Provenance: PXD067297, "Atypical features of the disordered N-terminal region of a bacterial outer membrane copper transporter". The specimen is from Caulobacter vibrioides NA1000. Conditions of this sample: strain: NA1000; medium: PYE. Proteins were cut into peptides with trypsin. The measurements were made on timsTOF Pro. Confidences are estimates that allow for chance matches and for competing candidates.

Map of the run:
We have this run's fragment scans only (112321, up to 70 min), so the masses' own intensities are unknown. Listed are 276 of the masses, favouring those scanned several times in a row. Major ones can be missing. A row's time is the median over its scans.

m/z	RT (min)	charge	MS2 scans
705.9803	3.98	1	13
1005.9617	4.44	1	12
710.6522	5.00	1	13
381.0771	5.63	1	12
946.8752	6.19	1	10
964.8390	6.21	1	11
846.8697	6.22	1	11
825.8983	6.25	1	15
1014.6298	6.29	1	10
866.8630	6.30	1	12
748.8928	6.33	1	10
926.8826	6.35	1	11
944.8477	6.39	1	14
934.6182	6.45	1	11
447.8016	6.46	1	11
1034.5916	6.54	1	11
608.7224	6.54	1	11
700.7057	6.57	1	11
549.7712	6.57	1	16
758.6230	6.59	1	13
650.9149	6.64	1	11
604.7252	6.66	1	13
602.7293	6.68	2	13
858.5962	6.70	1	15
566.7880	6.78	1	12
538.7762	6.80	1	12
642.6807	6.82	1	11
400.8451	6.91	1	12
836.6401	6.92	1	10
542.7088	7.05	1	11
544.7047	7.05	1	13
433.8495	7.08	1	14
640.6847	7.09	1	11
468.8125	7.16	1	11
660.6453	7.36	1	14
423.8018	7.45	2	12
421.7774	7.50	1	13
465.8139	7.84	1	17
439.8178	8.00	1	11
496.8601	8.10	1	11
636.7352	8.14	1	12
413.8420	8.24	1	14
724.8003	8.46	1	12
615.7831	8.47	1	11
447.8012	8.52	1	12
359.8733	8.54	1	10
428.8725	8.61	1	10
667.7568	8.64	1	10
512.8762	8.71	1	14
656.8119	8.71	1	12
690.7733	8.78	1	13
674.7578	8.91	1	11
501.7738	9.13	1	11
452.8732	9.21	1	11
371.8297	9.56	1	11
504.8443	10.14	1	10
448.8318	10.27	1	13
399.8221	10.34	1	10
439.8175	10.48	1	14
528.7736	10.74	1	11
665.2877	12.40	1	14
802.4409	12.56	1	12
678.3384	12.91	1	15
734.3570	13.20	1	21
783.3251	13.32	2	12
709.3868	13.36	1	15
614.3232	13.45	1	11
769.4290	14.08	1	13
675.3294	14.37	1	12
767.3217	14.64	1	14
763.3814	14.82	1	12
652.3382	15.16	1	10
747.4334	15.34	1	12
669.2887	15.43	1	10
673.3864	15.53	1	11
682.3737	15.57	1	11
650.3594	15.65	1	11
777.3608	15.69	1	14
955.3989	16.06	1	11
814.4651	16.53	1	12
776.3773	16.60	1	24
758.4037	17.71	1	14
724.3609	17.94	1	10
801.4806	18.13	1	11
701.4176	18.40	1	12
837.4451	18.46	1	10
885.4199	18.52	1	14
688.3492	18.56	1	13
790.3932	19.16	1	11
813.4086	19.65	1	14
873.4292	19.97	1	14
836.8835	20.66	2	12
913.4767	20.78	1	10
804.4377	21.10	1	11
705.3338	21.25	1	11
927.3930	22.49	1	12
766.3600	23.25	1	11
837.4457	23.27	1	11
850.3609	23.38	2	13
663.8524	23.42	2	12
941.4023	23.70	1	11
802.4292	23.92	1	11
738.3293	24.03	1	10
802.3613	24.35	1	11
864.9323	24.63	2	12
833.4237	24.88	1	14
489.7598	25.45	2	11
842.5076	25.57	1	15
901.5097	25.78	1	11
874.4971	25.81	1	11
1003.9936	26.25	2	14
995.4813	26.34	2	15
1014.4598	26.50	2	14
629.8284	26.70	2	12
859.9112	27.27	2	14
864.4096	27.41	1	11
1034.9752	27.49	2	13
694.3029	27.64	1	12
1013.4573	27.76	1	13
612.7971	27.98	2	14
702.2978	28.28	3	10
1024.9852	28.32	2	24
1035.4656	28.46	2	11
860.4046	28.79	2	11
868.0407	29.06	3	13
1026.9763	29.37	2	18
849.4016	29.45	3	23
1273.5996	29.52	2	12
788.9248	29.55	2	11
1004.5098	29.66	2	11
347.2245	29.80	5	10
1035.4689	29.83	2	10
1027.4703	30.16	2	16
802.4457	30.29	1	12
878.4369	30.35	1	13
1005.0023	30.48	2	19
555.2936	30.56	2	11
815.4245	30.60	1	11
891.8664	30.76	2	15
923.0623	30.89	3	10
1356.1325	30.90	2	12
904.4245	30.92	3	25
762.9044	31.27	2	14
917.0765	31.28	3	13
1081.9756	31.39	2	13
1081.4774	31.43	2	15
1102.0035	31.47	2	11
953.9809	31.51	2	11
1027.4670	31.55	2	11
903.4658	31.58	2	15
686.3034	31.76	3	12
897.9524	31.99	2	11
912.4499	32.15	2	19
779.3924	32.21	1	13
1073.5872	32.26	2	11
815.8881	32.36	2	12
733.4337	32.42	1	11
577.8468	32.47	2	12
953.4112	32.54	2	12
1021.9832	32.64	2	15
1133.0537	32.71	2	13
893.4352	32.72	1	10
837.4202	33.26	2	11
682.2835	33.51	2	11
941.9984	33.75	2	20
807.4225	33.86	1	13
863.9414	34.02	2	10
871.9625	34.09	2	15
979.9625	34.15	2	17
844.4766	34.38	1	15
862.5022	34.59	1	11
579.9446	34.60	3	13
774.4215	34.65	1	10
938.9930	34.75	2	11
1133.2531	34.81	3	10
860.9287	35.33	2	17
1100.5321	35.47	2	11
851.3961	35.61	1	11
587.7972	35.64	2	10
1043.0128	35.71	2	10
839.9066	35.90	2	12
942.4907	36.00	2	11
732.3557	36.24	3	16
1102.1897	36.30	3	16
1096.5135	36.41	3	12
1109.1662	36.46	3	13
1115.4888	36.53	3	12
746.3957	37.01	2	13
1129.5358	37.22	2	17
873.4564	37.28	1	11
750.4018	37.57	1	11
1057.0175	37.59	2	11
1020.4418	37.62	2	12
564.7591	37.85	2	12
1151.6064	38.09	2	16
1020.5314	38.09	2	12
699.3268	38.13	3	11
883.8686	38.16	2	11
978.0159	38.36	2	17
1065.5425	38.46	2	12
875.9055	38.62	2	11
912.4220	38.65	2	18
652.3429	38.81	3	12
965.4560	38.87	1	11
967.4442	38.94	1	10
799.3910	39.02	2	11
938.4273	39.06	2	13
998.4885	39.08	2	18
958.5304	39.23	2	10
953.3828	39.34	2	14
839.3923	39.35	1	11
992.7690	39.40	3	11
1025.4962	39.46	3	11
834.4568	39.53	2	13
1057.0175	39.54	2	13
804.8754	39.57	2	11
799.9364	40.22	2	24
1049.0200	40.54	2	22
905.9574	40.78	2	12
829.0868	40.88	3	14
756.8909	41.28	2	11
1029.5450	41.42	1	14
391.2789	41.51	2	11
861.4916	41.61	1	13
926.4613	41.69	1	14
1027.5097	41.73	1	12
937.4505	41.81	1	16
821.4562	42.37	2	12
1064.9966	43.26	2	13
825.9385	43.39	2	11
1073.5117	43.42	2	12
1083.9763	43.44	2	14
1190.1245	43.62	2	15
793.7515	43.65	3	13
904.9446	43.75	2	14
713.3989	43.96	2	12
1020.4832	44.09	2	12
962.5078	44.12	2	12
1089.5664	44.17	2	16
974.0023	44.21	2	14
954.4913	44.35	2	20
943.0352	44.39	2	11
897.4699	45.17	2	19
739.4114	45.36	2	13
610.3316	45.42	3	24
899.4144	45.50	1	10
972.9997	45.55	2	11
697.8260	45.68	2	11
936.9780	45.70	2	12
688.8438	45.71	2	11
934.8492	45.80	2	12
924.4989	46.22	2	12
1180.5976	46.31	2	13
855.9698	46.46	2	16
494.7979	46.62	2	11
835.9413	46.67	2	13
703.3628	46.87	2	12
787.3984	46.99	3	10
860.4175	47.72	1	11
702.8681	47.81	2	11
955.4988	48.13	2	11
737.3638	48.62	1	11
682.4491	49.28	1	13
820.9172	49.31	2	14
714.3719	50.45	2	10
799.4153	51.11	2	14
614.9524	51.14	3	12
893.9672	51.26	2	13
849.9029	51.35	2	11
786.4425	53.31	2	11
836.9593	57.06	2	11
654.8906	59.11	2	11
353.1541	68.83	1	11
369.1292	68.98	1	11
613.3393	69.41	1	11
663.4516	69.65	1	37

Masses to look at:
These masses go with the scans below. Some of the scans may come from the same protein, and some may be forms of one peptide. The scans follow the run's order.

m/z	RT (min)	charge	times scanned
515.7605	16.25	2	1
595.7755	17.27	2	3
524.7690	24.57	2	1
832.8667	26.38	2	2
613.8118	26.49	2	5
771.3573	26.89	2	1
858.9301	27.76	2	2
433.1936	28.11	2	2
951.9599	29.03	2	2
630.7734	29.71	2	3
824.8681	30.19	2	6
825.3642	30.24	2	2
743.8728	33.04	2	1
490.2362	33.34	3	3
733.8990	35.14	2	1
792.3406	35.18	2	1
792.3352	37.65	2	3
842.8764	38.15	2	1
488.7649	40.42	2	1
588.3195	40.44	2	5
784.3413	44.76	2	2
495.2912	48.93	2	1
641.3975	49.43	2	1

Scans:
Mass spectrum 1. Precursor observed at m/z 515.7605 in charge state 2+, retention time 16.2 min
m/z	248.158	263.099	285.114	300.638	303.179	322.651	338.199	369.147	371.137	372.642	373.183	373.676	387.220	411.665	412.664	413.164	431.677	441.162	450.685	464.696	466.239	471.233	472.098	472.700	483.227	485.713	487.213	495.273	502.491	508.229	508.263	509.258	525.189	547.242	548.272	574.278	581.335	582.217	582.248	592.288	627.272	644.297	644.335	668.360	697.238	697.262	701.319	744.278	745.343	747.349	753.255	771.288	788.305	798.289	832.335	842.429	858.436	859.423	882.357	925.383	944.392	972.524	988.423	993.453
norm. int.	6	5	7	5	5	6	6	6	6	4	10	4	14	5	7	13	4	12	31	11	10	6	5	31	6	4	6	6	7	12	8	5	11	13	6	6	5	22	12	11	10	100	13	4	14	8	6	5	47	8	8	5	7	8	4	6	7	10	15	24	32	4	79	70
Best hit: ATITPDEQR
Confidence in the match: 0.98
Could also be: none close
Peak labels:
y2	303.179
y5++	322.651
y6++	373.183
b4	387.220
y8-H2O++	471.233
y4	547.242
y5-NH3	627.272
y5	644.297
y6	745.343
y7	858.436

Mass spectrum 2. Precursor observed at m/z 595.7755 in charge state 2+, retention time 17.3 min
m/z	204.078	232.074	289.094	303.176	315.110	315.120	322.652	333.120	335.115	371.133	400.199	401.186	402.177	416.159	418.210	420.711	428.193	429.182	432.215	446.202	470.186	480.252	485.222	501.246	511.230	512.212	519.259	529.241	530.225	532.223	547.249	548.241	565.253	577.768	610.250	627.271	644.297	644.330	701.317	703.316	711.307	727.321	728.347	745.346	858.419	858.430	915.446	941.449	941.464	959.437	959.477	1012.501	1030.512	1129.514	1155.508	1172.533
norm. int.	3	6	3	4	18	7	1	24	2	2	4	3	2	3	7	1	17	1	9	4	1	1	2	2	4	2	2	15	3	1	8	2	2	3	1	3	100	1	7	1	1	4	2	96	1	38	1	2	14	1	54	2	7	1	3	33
Against scan 1, this peptide measures about 160.03 Da heavier. Shared peaks include scan 1's y2, y5++, y6 and y7. Shifted by that mass: scan 1's b4 to 547.249 (b5 here).
Best hit: C[Carbamidomethyl]ATITPDEQR
Confidence in the match: 0.99
Could also be: none close
Peak labels:
a2	204.078
b2	232.074
y2	303.176
b3-H2O	315.110
y5++	322.652
b3	333.120
a4	418.210
y7-H2O++	420.711
b4-H2O	428.193
y3	432.215
b4	446.202
internal PDEQ	470.186
y8++	480.252
a5	519.259
b5-H2O	529.241
y4-NH3	530.225
b5	547.249
y5-NH3	627.271
b6	644.297
y6-H2O	727.321
y6	745.346
y7	858.430
y8-H2O	941.464
y8	959.477
y9-H2O	1012.501
y9	1030.512

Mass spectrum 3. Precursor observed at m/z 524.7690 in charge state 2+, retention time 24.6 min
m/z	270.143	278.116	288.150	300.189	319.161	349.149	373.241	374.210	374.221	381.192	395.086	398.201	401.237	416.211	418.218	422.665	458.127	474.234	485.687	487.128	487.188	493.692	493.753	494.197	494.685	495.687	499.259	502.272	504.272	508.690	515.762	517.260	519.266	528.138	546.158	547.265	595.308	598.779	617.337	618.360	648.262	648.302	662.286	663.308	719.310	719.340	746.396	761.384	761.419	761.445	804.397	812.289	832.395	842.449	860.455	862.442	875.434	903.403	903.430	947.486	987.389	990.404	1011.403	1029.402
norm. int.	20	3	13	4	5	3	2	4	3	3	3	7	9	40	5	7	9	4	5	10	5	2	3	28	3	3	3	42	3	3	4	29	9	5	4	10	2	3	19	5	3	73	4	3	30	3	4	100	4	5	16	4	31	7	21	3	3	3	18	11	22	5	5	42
Best hit: TSVLMTPDGK
Confidence in the match: 0.99
Could also be: none close
Peak labels:
b3-H2O	270.143
b3	288.150
internal SVL	300.189
y3	319.161
a4	373.241
y7++	381.192
y4-H2O	398.201
b4	401.237
y4	416.211
y5-H2O	499.259
precursor-H2O++	515.762
y5	517.260
y6	648.302
y7	761.384
y8-H2O	842.449
y8	860.455
y9	947.486

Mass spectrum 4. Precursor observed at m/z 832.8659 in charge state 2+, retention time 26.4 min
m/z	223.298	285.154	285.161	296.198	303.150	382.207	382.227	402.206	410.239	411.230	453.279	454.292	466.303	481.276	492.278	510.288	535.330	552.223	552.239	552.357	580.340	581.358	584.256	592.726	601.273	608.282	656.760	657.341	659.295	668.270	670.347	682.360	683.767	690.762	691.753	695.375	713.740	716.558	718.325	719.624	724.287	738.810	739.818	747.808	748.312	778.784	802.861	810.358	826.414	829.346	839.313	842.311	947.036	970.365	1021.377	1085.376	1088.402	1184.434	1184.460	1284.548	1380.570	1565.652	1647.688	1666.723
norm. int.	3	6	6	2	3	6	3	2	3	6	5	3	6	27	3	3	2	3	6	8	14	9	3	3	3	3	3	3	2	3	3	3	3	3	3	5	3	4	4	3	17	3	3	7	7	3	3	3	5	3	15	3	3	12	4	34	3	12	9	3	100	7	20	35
Best hit: VANPVVDMDGDEM[Oxidation]TR
Confidence in the match: 0.99
Could also be: none close
Peak labels:
b3	285.154
b4	382.207
internal NPVV	410.239
a5	453.279
b5	481.276
y4	552.239
b6	580.340
y10++	592.726
b7	695.375
y6	724.287
y13-H2O++	738.810
y13++	747.808
y13++ isotope	748.312
b8	826.414
y7	839.313
y8	970.365
y9-CH4SO	1021.377
y9	1085.376
y10	1184.460
y12	1380.570
y14	1565.652

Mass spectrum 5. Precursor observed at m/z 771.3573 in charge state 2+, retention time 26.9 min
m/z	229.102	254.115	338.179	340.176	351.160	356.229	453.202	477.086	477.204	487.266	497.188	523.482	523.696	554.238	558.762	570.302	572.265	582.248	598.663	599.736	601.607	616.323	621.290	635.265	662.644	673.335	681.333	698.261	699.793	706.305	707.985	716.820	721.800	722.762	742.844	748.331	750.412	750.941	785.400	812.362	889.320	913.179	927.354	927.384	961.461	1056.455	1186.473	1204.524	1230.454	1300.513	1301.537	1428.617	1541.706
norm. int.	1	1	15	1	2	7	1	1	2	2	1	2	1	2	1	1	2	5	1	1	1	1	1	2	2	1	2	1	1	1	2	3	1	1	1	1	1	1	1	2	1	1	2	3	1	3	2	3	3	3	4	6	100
Best hit: LKNMQDMVEDYR
Confidence in the match: 0.99
Could also be: none close
Peak labels:
y2	338.179
b3	356.229
y3	453.202
b4	487.266
y4	582.248
y5	681.333
y11-NH3++	706.305
y6	812.362
y7	927.384
y9	1186.473
b10	1204.524
y10	1300.513
y11	1428.617
precursor	1541.706

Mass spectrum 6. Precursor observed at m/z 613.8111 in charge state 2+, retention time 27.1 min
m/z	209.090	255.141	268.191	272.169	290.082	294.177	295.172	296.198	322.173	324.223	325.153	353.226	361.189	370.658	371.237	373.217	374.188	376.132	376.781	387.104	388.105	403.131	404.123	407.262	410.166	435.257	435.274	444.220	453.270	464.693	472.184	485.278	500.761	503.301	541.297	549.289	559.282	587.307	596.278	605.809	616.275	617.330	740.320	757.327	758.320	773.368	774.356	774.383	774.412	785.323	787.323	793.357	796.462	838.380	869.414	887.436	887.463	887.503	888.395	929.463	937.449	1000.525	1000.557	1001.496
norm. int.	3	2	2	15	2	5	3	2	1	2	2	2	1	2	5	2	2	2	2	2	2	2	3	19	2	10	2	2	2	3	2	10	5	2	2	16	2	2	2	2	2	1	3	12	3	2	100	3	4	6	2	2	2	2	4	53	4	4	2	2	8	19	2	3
Best hit: EPIIC[Carbamidomethyl]Q[Deamidated]NVPR
Confidence in the match: 0.95
Could also be: none close
Peak labels:
b2-H2O	209.090
y2-NH3	255.141
y2	272.169
b3-H2O	322.173
y3-H2O	353.226
y3	371.237
internal C[Carbamidomethyl]Q[Deamidated]N	404.123
b4-H2O	435.257
y7++	444.220
b4	453.270
y4	485.278
y8++	500.761
y9++	549.289
y6-NH3	757.327
y6	774.356
b7-H2O	838.380
y7	887.436
b8-H2O	937.449
y8	1000.525

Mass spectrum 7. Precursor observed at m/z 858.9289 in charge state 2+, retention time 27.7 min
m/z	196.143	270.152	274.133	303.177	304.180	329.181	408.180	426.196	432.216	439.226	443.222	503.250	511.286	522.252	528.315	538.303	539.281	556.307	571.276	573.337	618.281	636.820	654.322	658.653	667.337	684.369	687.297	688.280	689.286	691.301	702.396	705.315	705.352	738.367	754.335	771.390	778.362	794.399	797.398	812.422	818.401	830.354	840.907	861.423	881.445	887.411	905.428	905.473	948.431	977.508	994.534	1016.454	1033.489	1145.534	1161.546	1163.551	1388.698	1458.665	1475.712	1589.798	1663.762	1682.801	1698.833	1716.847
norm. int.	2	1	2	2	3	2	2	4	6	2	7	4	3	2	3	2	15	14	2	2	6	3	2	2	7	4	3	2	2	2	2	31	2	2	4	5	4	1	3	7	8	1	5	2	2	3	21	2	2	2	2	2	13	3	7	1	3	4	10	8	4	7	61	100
Best hit: QISNLQQSISDAEQR
Confidence in the match: 0.99
Could also be: none close
Peak labels:
y2	303.177
b3	329.181
b4-NH3	426.196
y3	432.216
b4	443.222
y4	503.250
a5	528.315
b5-H2O	538.303
b5-NH3	539.281
b5	556.307
y5	618.281
b6-NH3	667.337
b6	684.369
y6-H2O	687.297
y6-NH3	688.280
y6	705.315
y13++	738.367
b7	812.422
y7	818.401
b8-H2O	881.445
y8-H2O	887.411
y8	905.428
b9-H2O	994.534
y9-NH3	1016.454
y9	1033.489
y10	1161.546
y13-NH3	1458.665
y13	1475.712
precursor	1716.847

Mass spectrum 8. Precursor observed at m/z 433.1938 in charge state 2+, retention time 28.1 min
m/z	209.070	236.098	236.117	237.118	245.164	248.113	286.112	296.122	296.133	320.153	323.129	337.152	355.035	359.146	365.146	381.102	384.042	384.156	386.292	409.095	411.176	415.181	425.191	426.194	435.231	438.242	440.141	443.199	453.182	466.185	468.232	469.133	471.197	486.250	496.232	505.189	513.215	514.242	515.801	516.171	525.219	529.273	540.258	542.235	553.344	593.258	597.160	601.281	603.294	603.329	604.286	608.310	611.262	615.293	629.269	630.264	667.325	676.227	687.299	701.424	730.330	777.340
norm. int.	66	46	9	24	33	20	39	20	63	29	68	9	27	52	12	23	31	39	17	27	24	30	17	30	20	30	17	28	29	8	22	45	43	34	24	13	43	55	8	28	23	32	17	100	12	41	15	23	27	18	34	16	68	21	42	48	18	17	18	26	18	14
Best hit: DFAHASFA
Confidence in the match: 0.98
Could also be: none close
Peak labels:
b4-H2O	453.182
b4	471.197
y5-H2O	514.242
b5	542.235
y6	603.294
b6-H2O	611.262
b6	629.269

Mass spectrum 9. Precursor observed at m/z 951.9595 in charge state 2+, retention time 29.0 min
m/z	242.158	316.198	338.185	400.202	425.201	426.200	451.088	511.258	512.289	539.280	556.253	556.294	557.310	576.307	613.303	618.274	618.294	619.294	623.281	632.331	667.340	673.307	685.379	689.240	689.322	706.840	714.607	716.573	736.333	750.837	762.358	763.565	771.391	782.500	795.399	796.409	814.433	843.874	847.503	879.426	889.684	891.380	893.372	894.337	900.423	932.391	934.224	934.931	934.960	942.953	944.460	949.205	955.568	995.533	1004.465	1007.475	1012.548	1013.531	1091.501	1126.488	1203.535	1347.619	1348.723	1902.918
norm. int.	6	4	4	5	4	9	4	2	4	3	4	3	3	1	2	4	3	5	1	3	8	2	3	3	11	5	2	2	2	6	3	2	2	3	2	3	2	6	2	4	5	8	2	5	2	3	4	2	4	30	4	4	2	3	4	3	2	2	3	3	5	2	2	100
Compared with scan 7, the neutral mass is about 186.06 Da heavier. Moved by the same mass: scan 7's y4 to 689.322 (y6 here), y6 to 891.380 (y8 here), y7 to 1004.465 (y9 here), y8 to 1091.501 (y10 here), y10 to 1347.619 (y12 here).
Best hit: QISNLQQSISDAEQRGE
Confidence in the match: 0.90
Could also be: none close
Peak labels:
b4-NH3	426.200
b5-NH3	539.280
y5	618.294
b6-NH3	667.340
y6	689.322
b7-NH3	795.399
y16-NH3++	879.426
y8	891.380
precursor-H2O++	942.953
b9-NH3	995.533
y9	1004.465
b9	1012.548
y10	1091.501
y12	1347.619
precursor	1902.918

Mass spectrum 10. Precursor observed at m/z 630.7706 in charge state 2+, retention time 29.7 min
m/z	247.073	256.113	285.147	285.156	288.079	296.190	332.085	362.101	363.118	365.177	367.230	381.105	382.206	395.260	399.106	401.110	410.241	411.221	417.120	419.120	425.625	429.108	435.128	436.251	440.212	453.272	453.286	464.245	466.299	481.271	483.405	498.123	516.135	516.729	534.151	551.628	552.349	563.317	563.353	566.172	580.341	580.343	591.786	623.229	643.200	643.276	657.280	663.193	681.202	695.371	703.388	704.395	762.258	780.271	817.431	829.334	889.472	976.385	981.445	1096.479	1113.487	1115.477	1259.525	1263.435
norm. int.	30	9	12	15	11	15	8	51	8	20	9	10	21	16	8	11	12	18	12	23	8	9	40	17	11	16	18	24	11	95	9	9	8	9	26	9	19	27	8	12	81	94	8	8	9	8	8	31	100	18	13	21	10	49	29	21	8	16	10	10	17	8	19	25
Against scan 4, the neutral mass is about 404.19 Da lighter. Shared peaks include scan 4's b3, b4, b5, b6 and b7. Moved by the same mass: that scan's y7 to 435.128 (y4 here), y8 to 566.172 (y5 here), y9 to 681.202 (y6 here), y10 to 780.271 (y7 here), y12 to 976.385 (y9 here).
Best hit: VANPVVDMDGDE
Confidence in the match: 0.99
Could also be: none close
Peak labels:
internal DM	247.073
b3	285.156
internal DGD	288.079
internal DMD	362.101
b4-NH3	365.177
b4	382.206
internal PVVD	411.221
y4-H2O	417.120
internal DMDG	419.120
y4	435.128
b5-NH3	464.245
b5	481.271
a6	552.349
b6-NH3	563.317
y5	566.172
b6	580.343
y6-H2O	663.193
y6	681.202
b7	695.371
y7-H2O	762.258
y7	780.271
y9	976.385
b10-NH3	981.445
b11-NH3	1096.479
b11	1113.487

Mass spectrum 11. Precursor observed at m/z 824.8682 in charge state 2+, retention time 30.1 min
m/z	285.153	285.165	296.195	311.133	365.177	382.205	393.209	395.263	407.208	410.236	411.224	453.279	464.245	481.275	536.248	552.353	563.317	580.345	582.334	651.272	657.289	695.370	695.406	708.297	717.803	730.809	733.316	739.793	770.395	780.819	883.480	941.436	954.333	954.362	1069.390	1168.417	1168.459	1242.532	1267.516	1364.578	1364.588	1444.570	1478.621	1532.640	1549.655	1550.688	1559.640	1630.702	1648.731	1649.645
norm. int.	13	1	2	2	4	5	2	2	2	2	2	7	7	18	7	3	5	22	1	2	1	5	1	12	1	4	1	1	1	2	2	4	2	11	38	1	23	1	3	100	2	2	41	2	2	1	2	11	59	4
Against scan 4, this peptide measures about 16.00 Da lighter. Recurring here: that scan's b3, b4, b5, b6 and b7. Moved by the same mass: scan 4's y4 to 536.248, y6 to 708.297, y8 to 954.362, y9 to 1069.390, y10 to 1168.459.
Best hit: VANPVVDMDGDEMTR
Confidence in the match: 0.99
Could also be: none close
Peak labels:
b3	285.153
internal PVV	296.195
b4-NH3	365.177
b4	382.205
y3	407.208
internal NPVV	410.236
internal PVVD	411.224
a5	453.279
b5-NH3	464.245
b5	481.275
y4	536.248
a6	552.353
b6-NH3	563.317
b6	580.345
y5	651.272
internal PVVDMD	657.289
b7	695.370
y6	708.297
y13-H2O++	730.809
b9	941.436
y8	954.362
y9	1069.390
y10	1168.459
b12	1242.532
y11	1267.516
y12	1364.578
y13	1478.621
y14-NH3	1532.640
y14	1549.655
precursor	1648.731

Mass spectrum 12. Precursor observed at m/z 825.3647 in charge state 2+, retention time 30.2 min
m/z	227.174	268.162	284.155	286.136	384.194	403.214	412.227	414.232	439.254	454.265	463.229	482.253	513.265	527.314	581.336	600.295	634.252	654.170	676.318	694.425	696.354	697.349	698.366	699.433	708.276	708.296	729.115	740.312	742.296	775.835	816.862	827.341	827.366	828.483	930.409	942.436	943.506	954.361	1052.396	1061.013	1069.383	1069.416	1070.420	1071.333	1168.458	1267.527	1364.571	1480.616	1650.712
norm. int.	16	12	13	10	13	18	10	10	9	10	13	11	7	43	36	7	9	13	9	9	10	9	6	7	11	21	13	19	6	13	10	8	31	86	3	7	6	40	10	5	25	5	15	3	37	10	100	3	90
Compared with scan 11, this peptide measures about 0.99 Da heavier. Recurring here: scan 11's y6, y8, y9, y10, y11 and y12. Shifted by that mass: scan 11's b6 to 581.336, b7 to 696.354, b9 to 942.436.
Best hit: VAN[Deamidated]PVVDMDGDEMTR
Confidence in the match: 0.98
Could also be: none close
Peak labels:
b3	286.136
a5	454.265
b5	482.253
b6	581.336
y5-NH3	634.252
b7	696.354
y6	708.296
y13++	740.312
y14++	775.835
precursor-NH3++	816.862
b9	942.436
y8	954.361
y9	1069.383
y10	1168.458
y11	1267.527
y12	1364.571

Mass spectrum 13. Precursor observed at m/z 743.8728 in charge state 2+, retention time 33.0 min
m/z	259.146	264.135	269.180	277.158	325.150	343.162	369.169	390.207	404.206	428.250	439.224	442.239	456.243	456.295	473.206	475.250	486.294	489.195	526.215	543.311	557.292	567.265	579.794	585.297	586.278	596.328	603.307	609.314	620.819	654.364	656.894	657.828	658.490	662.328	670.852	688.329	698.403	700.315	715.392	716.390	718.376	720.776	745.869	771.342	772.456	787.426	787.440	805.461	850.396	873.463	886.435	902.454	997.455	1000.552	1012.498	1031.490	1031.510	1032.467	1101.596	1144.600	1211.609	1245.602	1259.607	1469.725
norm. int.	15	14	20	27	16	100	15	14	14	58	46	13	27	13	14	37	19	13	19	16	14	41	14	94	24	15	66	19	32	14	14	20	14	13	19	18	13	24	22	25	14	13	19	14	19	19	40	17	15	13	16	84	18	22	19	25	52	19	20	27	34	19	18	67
Best hit: LNDLEDALQQAKE
Confidence in the match: 0.99
Could also be: none close
Peak labels:
b3-H2O	325.150
b3	343.162
a4	428.250
b4-NH3	439.224
b4	456.243
y4	475.250
a5	557.292
b5	585.297
y5-NH3	586.278
y5	603.307
b6	700.315
y6	716.390
b7	771.342
y7	787.426
y8	902.454
b9	1012.498
y9	1031.510
y10	1144.600
b11	1211.609
y11	1259.607

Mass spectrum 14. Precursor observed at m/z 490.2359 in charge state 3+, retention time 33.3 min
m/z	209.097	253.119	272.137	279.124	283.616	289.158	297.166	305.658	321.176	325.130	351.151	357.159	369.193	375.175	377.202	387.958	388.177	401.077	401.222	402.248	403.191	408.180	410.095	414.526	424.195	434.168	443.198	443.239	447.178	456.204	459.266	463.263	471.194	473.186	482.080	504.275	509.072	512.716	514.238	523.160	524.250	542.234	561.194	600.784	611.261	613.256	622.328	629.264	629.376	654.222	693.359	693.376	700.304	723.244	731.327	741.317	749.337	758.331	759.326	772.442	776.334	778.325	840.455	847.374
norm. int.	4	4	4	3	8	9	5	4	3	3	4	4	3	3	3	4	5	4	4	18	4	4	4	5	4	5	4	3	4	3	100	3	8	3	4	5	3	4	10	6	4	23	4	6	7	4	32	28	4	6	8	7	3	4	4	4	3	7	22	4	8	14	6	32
Against scan 8, this peptide measures about 603.31 Da heavier. Shared peaks include that scan's b4, b5 and b6.
Best hit: DFAHASFAYGLNR
Confidence in the match: 0.99
Could also be: none close
Peak labels:
y2-NH3	272.137
y2	289.158
y3	402.248
b8++	424.195
y4	459.266
b4	471.194
a5	514.238
b5	542.234
b6-H2O	611.261
y5	622.328
b6	629.264
y6	693.376
b7-H2O	758.331
b7	776.334
b8	847.374

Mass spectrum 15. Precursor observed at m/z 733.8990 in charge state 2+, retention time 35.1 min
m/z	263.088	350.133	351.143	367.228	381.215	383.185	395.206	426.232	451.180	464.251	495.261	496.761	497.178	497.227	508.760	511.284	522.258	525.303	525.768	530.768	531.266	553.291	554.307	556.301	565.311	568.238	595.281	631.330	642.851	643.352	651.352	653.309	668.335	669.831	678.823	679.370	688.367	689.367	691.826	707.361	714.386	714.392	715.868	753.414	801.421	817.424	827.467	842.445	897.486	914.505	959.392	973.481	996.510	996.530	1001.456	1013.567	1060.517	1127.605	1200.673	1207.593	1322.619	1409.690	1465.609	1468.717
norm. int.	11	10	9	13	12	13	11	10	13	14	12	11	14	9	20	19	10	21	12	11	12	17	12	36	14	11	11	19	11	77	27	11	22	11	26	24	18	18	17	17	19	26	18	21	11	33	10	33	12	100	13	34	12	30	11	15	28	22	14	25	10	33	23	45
Best hit: ADGPLVSLAGAPATAR
Confidence in the match: 0.90
Could also be: none close
Peak labels:
a6	525.303
b6	553.291
y7	643.352
y15-H2O++	689.367
y8	714.386
b8	753.414
y9	827.467
y10-NH3	897.486
y10	914.505
y11-NH3	996.530
y11	1013.567

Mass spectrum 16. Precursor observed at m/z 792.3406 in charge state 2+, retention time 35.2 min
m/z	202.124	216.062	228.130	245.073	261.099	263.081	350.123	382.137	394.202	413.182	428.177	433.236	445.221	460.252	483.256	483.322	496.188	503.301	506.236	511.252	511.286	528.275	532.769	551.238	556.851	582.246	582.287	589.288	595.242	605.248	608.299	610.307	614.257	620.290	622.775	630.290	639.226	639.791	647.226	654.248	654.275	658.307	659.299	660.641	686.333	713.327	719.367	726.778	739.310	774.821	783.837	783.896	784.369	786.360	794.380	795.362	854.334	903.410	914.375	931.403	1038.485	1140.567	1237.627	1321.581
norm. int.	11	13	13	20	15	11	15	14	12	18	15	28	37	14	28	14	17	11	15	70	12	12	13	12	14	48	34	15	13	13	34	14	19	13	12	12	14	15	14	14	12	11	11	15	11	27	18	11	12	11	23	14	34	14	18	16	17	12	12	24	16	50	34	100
Best hit: APDAGVAMAM[Oxidation]YNLDE
Confidence in the match: 0.55
Could also be: none close
Peak labels:
y2-H2O	245.073
internal MAM[Oxidation]	350.123
a6	483.256
internal AM[Oxidation]YN	496.188
b6	511.252
b7	582.287
b8	713.327
precursor-NH3++	783.837
b9	784.369
y7-NH3	854.334
a10	903.410
b10	931.403
b13	1321.581

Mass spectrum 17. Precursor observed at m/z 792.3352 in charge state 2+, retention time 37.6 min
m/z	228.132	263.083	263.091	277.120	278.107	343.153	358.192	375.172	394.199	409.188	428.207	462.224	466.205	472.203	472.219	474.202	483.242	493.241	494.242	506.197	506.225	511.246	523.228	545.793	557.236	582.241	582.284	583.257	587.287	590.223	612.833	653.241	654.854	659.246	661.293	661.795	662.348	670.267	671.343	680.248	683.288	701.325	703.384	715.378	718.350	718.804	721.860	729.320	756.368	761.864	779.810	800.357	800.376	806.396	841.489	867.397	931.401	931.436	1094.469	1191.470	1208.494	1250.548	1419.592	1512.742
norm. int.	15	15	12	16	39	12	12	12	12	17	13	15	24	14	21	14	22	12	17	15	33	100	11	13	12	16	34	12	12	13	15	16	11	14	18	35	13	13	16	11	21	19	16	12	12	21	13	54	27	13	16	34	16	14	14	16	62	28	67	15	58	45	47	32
Best hit: APDAGVAM[Oxidation]AMYNLDE
Confidence in the match: 0.98
Could also be: none close
Peak labels:
internal AGV	228.132
y2	263.091
y4-H2O	472.203
b6-H2O	493.241
internal YNLD	506.225
b6	511.246
b7	582.284
a8	701.325
b8	729.320
b9	800.357
b10-CH4SO	867.397
b10	931.401
b11	1094.469
b12-NH3	1191.470
b12	1208.494
b14-NH3	1419.592

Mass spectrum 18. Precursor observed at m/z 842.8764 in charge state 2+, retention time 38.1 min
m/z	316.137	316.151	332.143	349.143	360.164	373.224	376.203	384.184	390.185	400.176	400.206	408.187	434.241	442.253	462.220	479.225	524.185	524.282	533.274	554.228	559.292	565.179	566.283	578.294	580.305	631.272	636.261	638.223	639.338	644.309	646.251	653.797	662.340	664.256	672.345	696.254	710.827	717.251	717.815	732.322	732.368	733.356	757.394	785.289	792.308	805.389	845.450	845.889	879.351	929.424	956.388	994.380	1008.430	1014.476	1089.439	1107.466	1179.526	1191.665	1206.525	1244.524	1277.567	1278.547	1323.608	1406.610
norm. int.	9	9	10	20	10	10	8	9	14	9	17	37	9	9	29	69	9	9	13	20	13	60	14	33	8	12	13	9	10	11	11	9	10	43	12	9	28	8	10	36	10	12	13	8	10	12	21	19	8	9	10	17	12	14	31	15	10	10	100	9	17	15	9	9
Best hit: NYDGDVQSDIVAQGFG
Confidence in the match: 0.99
Could also be: none close
Peak labels:
internal SDI	316.151
y4	408.187
y5	479.225
b5	565.179
y6	578.294
a6	636.261
b6-H2O	646.251
b6	664.256
b7	792.308
b8	879.351
b9	994.380
b10-H2O	1089.439
b10	1107.466
b11	1206.525
b12	1277.567

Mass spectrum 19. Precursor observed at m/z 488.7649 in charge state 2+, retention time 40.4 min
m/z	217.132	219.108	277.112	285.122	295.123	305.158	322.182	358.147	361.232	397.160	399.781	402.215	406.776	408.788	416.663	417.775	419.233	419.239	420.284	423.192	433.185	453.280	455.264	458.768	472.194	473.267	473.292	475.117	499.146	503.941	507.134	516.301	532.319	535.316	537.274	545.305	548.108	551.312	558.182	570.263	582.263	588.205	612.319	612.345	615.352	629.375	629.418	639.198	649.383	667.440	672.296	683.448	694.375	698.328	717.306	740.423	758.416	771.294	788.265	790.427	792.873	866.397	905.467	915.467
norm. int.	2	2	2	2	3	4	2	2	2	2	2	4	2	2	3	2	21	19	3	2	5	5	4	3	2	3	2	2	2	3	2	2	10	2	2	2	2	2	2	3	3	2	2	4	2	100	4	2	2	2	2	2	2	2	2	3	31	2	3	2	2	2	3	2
Best hit: AFEPLPFR
Confidence in the match: 0.99
Could also be: none close
Peak labels:
y2-NH3	305.158
y2	322.182
y3-NH3	402.215
y3	419.239
internal PLPF	455.264
y4	532.319
y5-NH3	612.345
y5	629.375
y6	758.416

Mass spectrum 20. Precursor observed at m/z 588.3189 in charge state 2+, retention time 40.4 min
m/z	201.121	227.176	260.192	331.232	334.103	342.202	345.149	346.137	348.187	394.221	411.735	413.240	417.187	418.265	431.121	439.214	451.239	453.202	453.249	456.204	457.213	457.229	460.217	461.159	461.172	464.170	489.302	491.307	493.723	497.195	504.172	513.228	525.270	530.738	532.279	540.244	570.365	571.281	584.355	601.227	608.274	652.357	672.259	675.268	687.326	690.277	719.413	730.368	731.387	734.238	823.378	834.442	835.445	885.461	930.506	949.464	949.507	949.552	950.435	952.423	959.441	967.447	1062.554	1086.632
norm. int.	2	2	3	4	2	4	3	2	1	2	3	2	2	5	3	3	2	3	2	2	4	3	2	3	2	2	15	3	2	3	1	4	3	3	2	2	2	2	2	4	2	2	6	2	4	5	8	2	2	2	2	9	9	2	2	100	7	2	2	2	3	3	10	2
Best hit: LIDDMVASALK
Confidence in the match: 0.99
Could also be: none close
Peak labels:
b2	227.176
y2	260.192
y3	331.232
b3	342.202
y4	418.265
b4-H2O	439.214
b4	457.229
internal DDMV	461.172
y5	489.302
y6-H2O	570.365
b6	687.326
y7	719.413
y8	834.442
y8 isotope	835.445
y9	949.464
y10	1062.554

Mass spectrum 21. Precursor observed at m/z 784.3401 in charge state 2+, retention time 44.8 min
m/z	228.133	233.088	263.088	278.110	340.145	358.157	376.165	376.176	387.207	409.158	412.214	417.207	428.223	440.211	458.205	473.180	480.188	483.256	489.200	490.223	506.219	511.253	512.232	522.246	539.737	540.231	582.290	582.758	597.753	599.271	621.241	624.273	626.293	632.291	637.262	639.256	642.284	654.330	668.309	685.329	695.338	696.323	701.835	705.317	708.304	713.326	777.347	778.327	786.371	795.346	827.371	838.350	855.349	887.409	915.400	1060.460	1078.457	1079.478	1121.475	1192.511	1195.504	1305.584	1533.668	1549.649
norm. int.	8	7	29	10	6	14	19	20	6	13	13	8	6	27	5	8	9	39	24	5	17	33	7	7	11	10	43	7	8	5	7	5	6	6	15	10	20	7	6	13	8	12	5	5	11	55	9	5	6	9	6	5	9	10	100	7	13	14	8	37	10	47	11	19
Compared with scan 17, the neutral mass is about 15.99 Da lighter. Shared peaks include scan 17's b6, b7 and y2. Shifted by that mass: scan 17's b8 to 713.326, b10 to 915.400, b11 to 1078.457, b12 to 1192.511.
Best hit: APDAGVAMAMYNLDE
Confidence in the match: 0.98
Could also be: none close
Peak labels:
internal NL	228.133
y2	263.088
y3-H2O	358.157
y3	376.176
internal PDAGV	440.211
y4-NH3	473.180
internal AMYN	480.188
a6	483.256
y4	490.223
b6	511.253
b7	582.290
a8	685.329
b8	713.326
y7	855.349
a10	887.409
b10	915.400
b11-H2O	1060.460
b11	1078.457
b12	1192.511
y11-H2O	1195.504
b13	1305.584

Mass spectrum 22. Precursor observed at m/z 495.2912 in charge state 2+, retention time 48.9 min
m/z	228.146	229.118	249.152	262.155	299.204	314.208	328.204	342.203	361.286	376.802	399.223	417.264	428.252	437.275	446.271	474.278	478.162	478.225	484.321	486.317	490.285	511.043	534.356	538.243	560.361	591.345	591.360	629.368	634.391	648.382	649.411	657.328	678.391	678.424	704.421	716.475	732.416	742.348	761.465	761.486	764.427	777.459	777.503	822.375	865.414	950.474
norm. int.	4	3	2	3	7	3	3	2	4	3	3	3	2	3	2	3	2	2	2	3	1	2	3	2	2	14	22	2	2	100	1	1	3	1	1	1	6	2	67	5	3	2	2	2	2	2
Best hit: N[Deamidated]ILGGVIFR
Confidence in the match: 0.40
Could also be: none close
Peak labels:
b2	229.118
a3	314.208
b3	342.203
b4	399.223
y5	591.360
y6	648.382
y7	761.465

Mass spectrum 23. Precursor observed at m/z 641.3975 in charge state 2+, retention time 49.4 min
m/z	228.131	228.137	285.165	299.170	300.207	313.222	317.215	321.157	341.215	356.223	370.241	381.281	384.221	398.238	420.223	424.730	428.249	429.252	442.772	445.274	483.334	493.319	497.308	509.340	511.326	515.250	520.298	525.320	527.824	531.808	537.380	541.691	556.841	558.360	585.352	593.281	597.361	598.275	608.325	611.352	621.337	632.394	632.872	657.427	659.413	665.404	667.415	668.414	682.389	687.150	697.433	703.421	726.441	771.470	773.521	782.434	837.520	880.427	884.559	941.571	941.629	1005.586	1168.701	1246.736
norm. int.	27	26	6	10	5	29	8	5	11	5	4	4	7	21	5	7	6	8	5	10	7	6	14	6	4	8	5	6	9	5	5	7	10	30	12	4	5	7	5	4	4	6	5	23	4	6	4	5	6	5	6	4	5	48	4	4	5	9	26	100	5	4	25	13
Best hit: unknown

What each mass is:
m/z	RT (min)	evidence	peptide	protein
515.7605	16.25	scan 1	ATITPDEQR	Isocitrate dehydrogenase [NADP] (A0A0H3C9I5)
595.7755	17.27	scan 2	C[Carbamidomethyl]ATITPDEQR	Isocitrate dehydrogenase [NADP] (A0A0H3C9I5)
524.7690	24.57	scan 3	TSVLMTPDGK	Isocitrate dehydrogenase [NADP] (A0A0H3C9I5)
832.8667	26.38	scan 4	VANPVVDMDGDEM[Oxidation]TR	Isocitrate dehydrogenase [NADP] (A0A0H3C9I5)
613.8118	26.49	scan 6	EPIIC[Carbamidomethyl]Q[Deamidated]NVPR	Isocitrate dehydrogenase [NADP] (A0A0H3C9I5)
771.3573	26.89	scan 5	LKNMQDMVEDYR	KRT1 of Homo sapiens (or a close relative), a contaminant
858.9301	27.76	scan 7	QISNLQQSISDAEQR	KRT1 of Homo sapiens (or a close relative), a contaminant
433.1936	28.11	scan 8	DFAHASFA	Isocitrate dehydrogenase [NADP] (A0A0H3C9I5)
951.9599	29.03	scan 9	QISNLQQSISDAEQRGE	KRT1 of Homo sapiens (or a close relative), a contaminant
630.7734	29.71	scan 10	VANPVVDMDGDE	Isocitrate dehydrogenase [NADP] (A0A0H3C9I5)
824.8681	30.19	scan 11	VANPVVDMDGDEMTR	Isocitrate dehydrogenase [NADP] (A0A0H3C9I5)
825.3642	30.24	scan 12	VAN[Deamidated]PVVDMDGDEMTR	Isocitrate dehydrogenase [NADP] (A0A0H3C9I5)
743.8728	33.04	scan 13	LNDLEDALQQAKE	KRT1 of Homo sapiens (or a close relative), a contaminant
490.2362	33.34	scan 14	DFAHASFAYGLNR	Isocitrate dehydrogenase [NADP] (A0A0H3C9I5)
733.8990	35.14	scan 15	ADGPLVSLAGAPATAR	Xanthine dehydrogenase accessory protein XdhC (A0A0H3C9S7)
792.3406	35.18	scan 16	APDAGVAMAM[Oxidation]YNLDE (uncertain)	Isocitrate dehydrogenase [NADP] (A0A0H3C9I5), if the peptide is right
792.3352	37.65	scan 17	APDAGVAM[Oxidation]AMYNLDE	Isocitrate dehydrogenase [NADP] (A0A0H3C9I5)
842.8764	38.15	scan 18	NYDGDVQSDIVAQGFG	Isocitrate dehydrogenase [NADP] (A0A0H3C9I5)
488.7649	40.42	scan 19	AFEPLPFR	Xanthine dehydrogenase accessory protein XdhC (A0A0H3C9S7)
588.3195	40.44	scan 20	LIDDMVASALK	Isocitrate dehydrogenase [NADP] (A0A0H3C9I5)
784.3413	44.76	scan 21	APDAGVAMAMYNLDE	Isocitrate dehydrogenase [NADP] (A0A0H3C9I5)
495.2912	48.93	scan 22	N[Deamidated]ILGGVIFR (only a guess)	Isocitrate dehydrogenase [NADP] (A0A0H3C9I5), if the peptide is right
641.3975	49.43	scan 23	unknown	-

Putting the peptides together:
- Scans 1, 2, 3, 4, 6, 8, 10, 11, 12, 14, 17, 18, 20 and 21: 11 peptides of Isocitrate dehydrogenase [NADP] (CCNA_02607, A0A0H3C9I5). These scans cover residues 6-20, 73-82, 110-119, 171-185, 189-201, 248-258, 269-284 and 290-299 of its 403 residues. Scans 16 and 22 may belong here too.
- Scans 5, 7, 9 and 13: 4 peptides of Keratin, type II cytoskeletal 1 (KRT1, P04264, Homo sapiens), a common contaminant. These scans cover residues 256-267, 418-434 and 444-456 of its 644 residues.
- Scans 15 and 19: 2 peptides of Xanthine dehydrogenase accessory protein XdhC (CCNA_02700, A0A0H3C9S7). These scans cover residues 144-159 and 195-202 of its 338 residues.